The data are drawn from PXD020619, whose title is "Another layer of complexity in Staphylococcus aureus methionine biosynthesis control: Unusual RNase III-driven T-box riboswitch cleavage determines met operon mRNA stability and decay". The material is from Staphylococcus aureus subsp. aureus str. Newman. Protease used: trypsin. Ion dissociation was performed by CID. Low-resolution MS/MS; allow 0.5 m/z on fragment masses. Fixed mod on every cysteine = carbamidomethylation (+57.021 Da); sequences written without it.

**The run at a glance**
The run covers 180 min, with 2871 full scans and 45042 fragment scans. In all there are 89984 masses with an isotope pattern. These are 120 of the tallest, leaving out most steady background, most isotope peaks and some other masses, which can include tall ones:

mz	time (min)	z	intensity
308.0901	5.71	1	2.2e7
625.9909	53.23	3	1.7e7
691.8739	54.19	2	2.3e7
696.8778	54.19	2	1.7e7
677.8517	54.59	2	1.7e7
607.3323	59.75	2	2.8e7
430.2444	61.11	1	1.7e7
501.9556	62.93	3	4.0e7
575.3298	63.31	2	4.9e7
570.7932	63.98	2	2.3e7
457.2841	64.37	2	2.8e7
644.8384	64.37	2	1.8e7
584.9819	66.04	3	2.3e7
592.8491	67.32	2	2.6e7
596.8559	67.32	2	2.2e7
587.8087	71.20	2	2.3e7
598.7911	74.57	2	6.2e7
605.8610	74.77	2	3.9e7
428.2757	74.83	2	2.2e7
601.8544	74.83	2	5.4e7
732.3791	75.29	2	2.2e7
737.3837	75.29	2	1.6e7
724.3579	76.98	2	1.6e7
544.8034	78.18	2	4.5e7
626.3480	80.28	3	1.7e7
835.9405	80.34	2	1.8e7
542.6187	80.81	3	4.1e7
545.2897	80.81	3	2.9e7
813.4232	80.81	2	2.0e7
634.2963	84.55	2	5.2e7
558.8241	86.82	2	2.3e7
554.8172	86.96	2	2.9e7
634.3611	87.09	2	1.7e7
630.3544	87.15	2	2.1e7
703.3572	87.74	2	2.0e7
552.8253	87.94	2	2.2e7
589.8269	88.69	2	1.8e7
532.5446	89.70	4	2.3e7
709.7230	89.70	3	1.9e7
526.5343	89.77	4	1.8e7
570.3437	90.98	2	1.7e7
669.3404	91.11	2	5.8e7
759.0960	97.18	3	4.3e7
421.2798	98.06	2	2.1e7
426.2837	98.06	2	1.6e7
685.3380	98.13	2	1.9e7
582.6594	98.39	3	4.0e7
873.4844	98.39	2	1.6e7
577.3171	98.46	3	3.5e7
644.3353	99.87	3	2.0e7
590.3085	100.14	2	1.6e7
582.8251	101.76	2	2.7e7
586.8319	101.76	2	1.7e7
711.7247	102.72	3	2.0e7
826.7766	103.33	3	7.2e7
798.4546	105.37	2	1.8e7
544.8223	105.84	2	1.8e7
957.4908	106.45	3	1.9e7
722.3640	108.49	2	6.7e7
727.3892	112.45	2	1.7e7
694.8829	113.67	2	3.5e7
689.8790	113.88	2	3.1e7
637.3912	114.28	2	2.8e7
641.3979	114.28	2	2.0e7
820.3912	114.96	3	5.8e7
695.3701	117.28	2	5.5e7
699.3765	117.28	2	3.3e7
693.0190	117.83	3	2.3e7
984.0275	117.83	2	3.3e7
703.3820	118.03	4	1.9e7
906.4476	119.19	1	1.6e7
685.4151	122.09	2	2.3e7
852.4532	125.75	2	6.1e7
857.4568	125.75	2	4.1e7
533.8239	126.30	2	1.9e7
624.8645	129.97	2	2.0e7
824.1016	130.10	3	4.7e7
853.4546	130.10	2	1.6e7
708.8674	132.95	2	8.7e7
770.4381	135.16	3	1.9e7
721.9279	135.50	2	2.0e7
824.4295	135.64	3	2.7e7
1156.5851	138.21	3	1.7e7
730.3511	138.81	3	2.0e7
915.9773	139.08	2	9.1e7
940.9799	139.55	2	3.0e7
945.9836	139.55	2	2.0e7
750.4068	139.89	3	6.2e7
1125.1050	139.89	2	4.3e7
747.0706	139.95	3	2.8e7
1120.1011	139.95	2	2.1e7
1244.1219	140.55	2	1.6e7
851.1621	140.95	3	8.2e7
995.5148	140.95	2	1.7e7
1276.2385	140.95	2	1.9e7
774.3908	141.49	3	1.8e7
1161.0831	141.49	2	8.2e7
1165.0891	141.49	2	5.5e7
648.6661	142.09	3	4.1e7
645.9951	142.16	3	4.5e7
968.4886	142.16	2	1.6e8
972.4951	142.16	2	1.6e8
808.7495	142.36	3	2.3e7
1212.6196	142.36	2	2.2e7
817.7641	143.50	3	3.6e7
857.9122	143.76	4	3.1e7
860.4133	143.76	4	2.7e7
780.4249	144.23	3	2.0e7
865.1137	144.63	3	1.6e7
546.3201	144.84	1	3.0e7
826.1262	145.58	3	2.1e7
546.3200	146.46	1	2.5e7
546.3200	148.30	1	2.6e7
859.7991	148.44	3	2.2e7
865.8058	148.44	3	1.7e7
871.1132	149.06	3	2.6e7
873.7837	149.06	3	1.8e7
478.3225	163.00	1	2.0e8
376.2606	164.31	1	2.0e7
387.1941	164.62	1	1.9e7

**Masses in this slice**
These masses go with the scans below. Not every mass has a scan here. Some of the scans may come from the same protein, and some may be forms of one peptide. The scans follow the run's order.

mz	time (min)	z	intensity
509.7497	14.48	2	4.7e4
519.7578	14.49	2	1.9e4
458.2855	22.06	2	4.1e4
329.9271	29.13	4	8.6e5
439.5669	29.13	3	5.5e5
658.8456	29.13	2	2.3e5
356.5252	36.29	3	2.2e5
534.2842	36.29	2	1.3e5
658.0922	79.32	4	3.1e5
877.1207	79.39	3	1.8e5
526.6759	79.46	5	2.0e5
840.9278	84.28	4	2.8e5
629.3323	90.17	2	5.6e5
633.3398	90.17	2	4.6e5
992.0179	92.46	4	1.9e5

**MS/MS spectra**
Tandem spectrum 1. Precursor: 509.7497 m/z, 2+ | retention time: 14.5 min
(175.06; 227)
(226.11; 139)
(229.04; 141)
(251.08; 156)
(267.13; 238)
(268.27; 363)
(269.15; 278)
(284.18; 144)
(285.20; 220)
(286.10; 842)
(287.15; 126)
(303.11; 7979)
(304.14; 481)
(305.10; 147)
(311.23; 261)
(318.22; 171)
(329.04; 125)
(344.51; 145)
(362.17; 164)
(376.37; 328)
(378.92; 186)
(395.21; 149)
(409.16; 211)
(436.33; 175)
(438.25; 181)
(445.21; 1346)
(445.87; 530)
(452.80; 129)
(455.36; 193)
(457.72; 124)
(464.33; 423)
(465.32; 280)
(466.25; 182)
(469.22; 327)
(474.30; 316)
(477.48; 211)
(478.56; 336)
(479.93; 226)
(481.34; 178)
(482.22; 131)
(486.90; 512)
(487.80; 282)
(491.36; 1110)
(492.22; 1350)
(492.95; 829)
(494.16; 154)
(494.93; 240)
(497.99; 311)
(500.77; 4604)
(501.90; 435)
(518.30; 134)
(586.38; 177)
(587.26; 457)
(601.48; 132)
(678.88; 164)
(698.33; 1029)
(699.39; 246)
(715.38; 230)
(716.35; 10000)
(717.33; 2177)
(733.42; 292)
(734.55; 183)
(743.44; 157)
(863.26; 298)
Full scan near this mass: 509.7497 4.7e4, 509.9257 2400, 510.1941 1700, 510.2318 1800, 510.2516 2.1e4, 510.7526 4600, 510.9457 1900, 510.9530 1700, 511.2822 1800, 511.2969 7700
Suggested sequence: ERSEVDQR
Confidence: 98%
Peak labels: 716.35 is b6 | 303.11 is y2 | 500.77 is parent-H2O++ | 717.33 is b6 isotope | 445.21 is y7++ | 698.33 is b6-H2O | 286.10 is b2 | 268.27 is b2-H2O | 733.42 is y6 | 715.38 is y6-H2O | 175.06 is y1 | 285.20 is y2-H2O

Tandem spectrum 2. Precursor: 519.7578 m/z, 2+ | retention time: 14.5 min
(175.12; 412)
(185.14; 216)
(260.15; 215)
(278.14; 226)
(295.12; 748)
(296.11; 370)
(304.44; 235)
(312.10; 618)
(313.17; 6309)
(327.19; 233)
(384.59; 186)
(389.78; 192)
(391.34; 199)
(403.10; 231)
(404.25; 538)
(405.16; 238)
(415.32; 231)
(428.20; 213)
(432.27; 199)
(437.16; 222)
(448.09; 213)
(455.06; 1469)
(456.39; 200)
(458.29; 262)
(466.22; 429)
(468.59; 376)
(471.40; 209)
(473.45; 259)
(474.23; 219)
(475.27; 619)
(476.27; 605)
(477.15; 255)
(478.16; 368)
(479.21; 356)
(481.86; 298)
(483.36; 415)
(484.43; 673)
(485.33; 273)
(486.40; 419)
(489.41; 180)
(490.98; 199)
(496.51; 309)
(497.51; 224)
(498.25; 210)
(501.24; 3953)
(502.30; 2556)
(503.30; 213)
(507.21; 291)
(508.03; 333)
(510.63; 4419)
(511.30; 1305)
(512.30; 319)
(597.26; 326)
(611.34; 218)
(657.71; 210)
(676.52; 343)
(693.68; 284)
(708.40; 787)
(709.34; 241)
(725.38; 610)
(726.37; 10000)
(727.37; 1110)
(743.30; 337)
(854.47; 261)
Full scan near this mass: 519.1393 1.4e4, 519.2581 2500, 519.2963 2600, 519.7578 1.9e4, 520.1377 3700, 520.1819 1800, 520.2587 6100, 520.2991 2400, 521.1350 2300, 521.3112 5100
Suggested sequence: ER(+10.01)SEVDQR(+10.01)
Confidence: 99%
Peak labels: 726.37 is b6 | 313.17 is y2 | 510.63 is parent-H2O++ | 455.06 is y7++ | 727.37 is b6 isotope | 708.40 is b6-H2O | 295.12 is y2-H2O | 725.38 is y6-H2O | 743.30 is y6 | 854.47 is b7 | 278.14 is b2-H2O | 611.34 is b5 | 185.14 is y1 | 428.20 is y3

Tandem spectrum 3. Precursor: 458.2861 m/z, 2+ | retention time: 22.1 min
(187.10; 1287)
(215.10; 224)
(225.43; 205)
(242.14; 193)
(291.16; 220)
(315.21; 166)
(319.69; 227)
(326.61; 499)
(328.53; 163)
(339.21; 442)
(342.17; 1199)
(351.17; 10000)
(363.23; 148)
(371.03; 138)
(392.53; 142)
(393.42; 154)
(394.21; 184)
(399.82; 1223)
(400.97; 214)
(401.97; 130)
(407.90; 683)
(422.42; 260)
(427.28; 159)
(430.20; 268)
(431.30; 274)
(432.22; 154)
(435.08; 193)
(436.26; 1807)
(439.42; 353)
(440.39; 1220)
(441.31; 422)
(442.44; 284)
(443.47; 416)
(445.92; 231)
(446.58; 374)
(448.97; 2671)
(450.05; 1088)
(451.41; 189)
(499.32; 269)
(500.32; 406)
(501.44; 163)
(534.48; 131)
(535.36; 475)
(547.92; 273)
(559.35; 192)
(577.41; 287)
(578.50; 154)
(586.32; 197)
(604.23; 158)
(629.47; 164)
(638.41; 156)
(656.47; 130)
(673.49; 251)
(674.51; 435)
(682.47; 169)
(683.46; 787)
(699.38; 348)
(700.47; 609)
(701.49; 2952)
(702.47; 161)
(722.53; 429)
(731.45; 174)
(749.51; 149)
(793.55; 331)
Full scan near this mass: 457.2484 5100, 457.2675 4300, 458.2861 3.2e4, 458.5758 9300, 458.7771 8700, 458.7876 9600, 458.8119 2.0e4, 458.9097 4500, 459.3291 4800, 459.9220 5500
Suggested sequence: TIPVR(+10.01)PGR(+10.01)
Confidence: 99%
Peak labels: 351.17 is y6++ | 701.49 is y6 | 187.10 is a2 | 683.46 is y6-H2O | 407.90 is y7++ | 339.21 is y3 | 674.51 is b6 | 577.41 is b5 | 215.10 is b2 | 702.47 is y6 isotope

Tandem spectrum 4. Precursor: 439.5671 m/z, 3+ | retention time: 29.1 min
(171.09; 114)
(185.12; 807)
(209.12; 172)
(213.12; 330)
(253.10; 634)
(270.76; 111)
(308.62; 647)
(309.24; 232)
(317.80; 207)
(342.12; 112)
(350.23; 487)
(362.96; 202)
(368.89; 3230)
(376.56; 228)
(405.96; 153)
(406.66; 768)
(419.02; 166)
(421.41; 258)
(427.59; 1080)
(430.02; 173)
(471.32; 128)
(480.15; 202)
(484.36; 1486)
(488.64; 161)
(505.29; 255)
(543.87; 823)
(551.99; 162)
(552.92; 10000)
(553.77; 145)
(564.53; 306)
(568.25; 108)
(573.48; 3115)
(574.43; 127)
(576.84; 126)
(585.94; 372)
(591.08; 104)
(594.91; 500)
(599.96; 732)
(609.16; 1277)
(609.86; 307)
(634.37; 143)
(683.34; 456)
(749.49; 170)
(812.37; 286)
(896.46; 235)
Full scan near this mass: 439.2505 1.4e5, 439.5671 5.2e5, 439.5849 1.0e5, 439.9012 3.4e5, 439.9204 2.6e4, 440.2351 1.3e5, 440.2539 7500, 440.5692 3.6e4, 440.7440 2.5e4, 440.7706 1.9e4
Suggested sequence: VIHAFDETKEK
Confidence: 99%
Peak labels: 552.92 is y9++ | 368.89 is y9+++ | 484.36 is y8++ | 609.16 is y10++ | 543.87 is y9-H2O++ | 185.12 is a2 | 308.62 is y5-H2O++ | 253.10 is y4++ | 350.23 is b3 | 683.34 is b6 | 585.94 is b10++ | 213.12 is b2 | 812.37 is b7 | 505.29 is y4 | 896.46 is y7 | 317.80 is y5++ | 634.37 is y5

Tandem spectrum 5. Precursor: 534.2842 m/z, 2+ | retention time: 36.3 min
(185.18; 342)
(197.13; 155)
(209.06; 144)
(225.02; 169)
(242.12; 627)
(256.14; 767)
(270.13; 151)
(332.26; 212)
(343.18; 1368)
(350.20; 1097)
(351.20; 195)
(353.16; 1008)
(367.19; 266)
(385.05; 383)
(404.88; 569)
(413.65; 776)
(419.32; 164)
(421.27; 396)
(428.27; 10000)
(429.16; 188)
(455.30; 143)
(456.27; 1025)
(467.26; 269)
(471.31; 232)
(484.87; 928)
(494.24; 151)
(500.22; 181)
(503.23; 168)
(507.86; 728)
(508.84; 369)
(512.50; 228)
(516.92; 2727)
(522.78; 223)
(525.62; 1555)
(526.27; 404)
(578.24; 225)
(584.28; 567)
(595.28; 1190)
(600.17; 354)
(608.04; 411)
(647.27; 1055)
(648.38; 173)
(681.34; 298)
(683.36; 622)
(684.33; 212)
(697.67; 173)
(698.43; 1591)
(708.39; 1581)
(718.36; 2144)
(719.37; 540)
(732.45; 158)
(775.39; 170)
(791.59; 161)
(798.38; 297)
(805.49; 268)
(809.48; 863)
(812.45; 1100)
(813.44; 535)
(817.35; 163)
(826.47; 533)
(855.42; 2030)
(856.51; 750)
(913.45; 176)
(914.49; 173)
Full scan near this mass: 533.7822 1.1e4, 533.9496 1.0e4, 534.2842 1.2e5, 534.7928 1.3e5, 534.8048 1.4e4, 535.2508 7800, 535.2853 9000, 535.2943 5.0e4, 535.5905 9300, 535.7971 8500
Compared with scan 4, this peptide measures about 249.13 Da lighter. Recurring here: that scan's b3, b6 and b7. Moved by the same mass, divided by the ion's charge: scan 4's y4 to 256.14 (y2 here), y7 to 647.27 (y5 here), y9++ to 428.27 (y7++ here), y10++ to 484.87 (y8++ here).
Suggested sequence: VIHAFDETK(+8.01)
Confidence: 99%
Peak labels: 428.27 is y7++ | 718.36 is y6 | 855.42 is y7 | 525.62 is parent-H2O++ | 812.45 is b7 | 350.20 is b3 | 647.27 is y5 | 484.87 is y8++ | 256.14 is y2 | 856.51 is y7 isotope | 683.36 is b6 | 719.37 is y6 isotope | 813.44 is b7 isotope | 421.27 is b4 | 185.18 is a2 | 367.19 is y3-H2O | 332.26 is b3-H2O | 684.33 is b6 isotope | 351.20 is b3 isotope | 913.45 is b8 | 648.38 is y5 isotope

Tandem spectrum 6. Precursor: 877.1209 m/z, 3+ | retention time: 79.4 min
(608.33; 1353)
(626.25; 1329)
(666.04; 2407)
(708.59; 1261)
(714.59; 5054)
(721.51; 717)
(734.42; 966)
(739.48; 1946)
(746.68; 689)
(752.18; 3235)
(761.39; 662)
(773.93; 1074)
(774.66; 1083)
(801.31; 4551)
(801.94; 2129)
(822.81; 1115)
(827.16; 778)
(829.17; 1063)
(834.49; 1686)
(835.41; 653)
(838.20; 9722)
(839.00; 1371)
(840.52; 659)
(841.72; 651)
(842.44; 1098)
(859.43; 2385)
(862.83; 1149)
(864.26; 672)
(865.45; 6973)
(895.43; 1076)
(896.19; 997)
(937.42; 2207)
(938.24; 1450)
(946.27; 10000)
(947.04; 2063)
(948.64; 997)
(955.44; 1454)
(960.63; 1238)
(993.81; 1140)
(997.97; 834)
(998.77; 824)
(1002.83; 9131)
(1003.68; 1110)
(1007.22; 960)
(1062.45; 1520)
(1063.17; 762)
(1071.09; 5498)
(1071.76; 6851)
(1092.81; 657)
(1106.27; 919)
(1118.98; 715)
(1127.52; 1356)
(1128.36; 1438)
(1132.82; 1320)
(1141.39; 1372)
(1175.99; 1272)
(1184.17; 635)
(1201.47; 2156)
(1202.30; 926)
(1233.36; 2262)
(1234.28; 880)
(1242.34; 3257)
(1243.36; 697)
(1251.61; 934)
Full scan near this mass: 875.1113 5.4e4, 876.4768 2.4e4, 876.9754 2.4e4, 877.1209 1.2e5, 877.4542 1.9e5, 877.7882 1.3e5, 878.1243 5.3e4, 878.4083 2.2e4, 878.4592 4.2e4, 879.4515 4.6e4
Suggested sequence: EVFIHLTDKSETIRPELSNASDK
Confidence: 99%
Peak labels: 946.27 is y17++ | 838.20 is y15++ | 1002.83 is y18++ | 1071.09 is y19++ | 714.59 is y19+++ | 801.31 is y21+++ | 1242.34 is b22++ | 752.18 is y20+++ | 666.04 is y12++ | 1201.47 is y21++ | 739.48 is b6 | 955.44 is b8 | 1141.39 is b20++ | 1127.52 is y20++ | 608.33 is b5-H2O | 626.25 is b5 | 960.63 is y9 | 895.43 is y16++ | 773.93 is y14++ | 948.64 is b16++ | 734.42 is y7 | 840.52 is b7

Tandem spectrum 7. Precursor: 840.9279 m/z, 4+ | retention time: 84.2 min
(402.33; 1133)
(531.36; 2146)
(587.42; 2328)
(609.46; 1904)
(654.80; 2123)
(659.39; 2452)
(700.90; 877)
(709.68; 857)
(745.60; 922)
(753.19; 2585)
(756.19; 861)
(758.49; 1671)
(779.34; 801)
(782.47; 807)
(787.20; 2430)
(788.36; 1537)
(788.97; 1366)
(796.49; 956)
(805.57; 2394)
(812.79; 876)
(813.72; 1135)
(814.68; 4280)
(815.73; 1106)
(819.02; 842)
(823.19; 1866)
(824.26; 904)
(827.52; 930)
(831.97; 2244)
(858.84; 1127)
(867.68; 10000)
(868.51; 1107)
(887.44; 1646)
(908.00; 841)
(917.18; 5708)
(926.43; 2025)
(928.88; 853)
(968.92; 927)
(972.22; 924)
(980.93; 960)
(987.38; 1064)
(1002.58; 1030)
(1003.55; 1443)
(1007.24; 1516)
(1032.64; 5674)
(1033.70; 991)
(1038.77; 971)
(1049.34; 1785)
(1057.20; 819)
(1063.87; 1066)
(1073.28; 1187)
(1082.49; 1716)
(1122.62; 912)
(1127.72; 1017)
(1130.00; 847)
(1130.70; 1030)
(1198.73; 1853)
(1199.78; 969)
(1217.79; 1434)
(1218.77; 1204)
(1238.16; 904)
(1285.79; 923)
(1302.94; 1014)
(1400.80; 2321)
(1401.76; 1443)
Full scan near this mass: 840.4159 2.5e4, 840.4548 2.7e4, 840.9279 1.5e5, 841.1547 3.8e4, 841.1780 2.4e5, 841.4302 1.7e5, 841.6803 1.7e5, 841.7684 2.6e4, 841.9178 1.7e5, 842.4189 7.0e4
Suggested sequence: SETIRPELSNASDKVASASSLSQDEVKELNR
Confidence: 99%
Peak labels: 867.68 is y16++ | 917.18 is y17++ | 814.68 is b15++ | 659.39 is y5 | 805.57 is b15-H2O++ | 587.42 is b5 | 1400.80 is b13 | 831.97 is y15++ | 531.36 is y4 | 926.43 is b8 | 609.46 is y10++ | 1198.73 is b11 | 1082.49 is y20++ | 758.49 is y6 | 887.44 is y7 | 1007.24 is b20-H2O++ | 1401.76 is b13 isotope | 1217.79 is y10 | 1218.77 is y10 isotope | 402.33 is y3 | 1130.70 is y9 | 1002.58 is y8 | 1127.72 is b10 | 1038.77 is y19++ | 1199.78 is b11 isotope | 980.93 is y18++ | 796.49 is b7-NH3 | 1285.79 is b12 | 700.90 is b13++ | 928.88 is b18++

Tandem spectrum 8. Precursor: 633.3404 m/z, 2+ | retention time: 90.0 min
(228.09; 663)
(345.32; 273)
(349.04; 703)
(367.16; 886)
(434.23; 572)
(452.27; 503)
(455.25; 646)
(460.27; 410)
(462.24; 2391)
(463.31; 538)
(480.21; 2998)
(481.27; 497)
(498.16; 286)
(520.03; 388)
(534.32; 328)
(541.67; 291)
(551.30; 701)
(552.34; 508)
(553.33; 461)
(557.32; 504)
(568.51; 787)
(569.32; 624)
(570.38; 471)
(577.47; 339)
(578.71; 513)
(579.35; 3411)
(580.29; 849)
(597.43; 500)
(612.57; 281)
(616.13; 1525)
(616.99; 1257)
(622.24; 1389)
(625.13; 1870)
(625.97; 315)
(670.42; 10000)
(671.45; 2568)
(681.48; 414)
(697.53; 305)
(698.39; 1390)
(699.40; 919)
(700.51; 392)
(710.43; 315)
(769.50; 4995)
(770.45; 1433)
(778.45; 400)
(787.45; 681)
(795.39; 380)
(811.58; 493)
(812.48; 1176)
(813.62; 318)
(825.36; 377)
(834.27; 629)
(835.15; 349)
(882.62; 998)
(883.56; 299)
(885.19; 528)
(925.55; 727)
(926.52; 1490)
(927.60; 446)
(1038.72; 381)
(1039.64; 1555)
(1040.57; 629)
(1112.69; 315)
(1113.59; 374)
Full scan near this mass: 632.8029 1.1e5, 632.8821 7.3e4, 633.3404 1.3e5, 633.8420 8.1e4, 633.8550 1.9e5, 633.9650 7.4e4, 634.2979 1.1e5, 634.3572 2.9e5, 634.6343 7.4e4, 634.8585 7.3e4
Suggested sequence: LNINLENWNK(+8.01)
Confidence: 75%
Peak labels: 698.39 is y5 | 568.51 is b5 | 925.55 is y7 | 228.09 is b2 | 1038.72 is y8 | 697.53 is b6

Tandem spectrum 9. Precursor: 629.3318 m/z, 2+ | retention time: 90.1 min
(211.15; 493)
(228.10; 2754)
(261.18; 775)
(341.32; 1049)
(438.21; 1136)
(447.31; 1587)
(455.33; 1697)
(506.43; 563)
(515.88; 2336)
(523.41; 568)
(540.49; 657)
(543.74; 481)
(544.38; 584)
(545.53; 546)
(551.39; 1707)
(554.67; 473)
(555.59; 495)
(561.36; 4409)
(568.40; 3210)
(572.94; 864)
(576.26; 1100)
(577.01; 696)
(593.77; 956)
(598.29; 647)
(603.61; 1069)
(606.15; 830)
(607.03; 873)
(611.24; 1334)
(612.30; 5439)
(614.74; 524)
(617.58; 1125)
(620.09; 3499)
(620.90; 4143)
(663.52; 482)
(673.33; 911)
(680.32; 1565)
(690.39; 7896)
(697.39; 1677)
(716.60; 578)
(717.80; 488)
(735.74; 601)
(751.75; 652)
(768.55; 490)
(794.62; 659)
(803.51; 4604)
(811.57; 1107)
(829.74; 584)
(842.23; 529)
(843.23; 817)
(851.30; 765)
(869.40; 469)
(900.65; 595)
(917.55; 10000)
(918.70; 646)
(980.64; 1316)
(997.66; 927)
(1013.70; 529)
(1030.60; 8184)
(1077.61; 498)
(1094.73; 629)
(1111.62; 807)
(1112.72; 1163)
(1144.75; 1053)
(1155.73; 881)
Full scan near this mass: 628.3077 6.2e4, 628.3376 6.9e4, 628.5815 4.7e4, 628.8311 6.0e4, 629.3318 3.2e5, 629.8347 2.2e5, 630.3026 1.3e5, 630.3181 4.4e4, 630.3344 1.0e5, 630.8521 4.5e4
Suggested sequence: LNINLENWNK
Confidence: 99%
Peak labels: 917.55 is y7 | 1030.60 is y8 | 690.39 is y5 | 803.51 is y6 | 561.36 is y4 | 620.09 is parent-H2O++ | 568.40 is b5 | 228.10 is b2 | 515.88 is y8++ | 551.39 is b5-NH3 | 455.33 is b4 | 697.39 is b6 | 447.31 is y3 | 980.64 is b8-NH3 | 438.21 is b4-NH3 | 811.57 is b7 | 1144.75 is y9 | 341.32 is b3 | 997.66 is b8 | 673.33 is y5-NH3 | 572.94 is y9++ | 1111.62 is b9 | 261.18 is y2 | 794.62 is b7-NH3 | 540.49 is a5 | 918.70 is y7 isotope | 1094.73 is b9-NH3 | 544.38 is y4-NH3 | 211.15 is b2-NH3

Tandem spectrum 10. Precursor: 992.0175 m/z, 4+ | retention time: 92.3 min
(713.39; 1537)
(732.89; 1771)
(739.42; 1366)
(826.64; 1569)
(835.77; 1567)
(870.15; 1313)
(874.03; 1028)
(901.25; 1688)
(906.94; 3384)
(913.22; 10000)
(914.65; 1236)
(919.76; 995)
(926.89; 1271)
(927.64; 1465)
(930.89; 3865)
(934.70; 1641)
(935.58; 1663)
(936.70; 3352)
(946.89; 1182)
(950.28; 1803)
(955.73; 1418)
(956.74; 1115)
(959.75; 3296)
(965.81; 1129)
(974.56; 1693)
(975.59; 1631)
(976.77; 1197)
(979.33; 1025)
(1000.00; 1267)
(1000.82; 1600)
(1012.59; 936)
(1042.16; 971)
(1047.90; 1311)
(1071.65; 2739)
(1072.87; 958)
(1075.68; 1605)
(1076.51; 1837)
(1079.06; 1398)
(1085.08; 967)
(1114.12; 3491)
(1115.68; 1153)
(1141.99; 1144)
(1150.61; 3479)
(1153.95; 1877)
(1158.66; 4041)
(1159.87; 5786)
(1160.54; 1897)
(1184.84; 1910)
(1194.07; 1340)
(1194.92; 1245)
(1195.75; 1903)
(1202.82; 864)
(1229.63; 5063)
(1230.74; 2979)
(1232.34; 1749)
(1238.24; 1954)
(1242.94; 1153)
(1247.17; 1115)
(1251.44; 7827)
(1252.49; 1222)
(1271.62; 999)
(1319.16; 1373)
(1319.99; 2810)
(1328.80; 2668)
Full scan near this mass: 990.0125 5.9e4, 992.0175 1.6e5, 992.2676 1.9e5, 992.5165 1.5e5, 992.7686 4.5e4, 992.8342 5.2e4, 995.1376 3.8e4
Suggested sequence: EVFIHLTDK(+8.01)SETIR(+10.01)PELSNASDK(+8.01)VASASSLSQDEVK(+8.01)
Confidence: 99%
Peak labels: 913.22 is b24+++ or y8 | 1251.44 is b22++ | 1159.87 is y32+++ | 1229.63 is y12 | 1158.66 is y11 | 1114.12 is y31+++ or b31+++ | 936.70 is b25+++ | 1230.74 is y12 isotope | 1071.65 is y10 | 1328.80 is y13 | 826.64 is y7 | 713.39 is y6 | 739.42 is b6 | 926.89 is y18++

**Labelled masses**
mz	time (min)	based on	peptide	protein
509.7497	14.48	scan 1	ERSEVDQR	mgrA
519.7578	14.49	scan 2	ER(+10.01)SEVDQR(+10.01)	mgrA
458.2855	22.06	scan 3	TIPVR(+10.01)PGR(+10.01)	hprK
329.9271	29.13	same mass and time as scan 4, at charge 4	VIHAFDETKEK	mgrA
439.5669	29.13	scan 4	VIHAFDETKEK	mgrA
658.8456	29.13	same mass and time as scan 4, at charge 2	VIHAFDETKEK	mgrA
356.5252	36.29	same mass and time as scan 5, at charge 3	VIHAFDETK(+8.01)	mgrA
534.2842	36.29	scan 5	VIHAFDETK(+8.01)	mgrA
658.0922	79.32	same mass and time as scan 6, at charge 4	EVFIHLTDKSETIRPELSNASDK	mgrA
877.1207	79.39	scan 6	EVFIHLTDKSETIRPELSNASDK	mgrA
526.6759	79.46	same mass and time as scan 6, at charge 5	EVFIHLTDKSETIRPELSNASDK	mgrA
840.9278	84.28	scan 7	SETIRPELSNASDKVASASSLSQDEVKELNR	mgrA
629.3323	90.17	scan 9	LNINLENWNK	hprK
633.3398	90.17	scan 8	LNINLENWNK(+8.01) (uncertain)	hprK, if the peptide is right
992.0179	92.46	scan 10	EVFIHLTDK(+8.01)SETIR(+10.01)PELSNASDK(+8.01)VASASSLSQDEVK(+8.01)	mgrA

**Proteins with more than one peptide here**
- Scans 1, 2, 4, 5, 6, 7 and 10: 6 peptides of HTH-type transcriptional regulator MgrA (mgrA, P0C1S0). These scans cover residues 85-132 and 137-147 of its 147 residues.
- Scans 3 and 9: 2 peptides of HPr kinase/phosphorylase (hprK, A6QF68). These scans cover residues 226-235 and 260-267 of its 310 residues. Scan 8 may belong here too.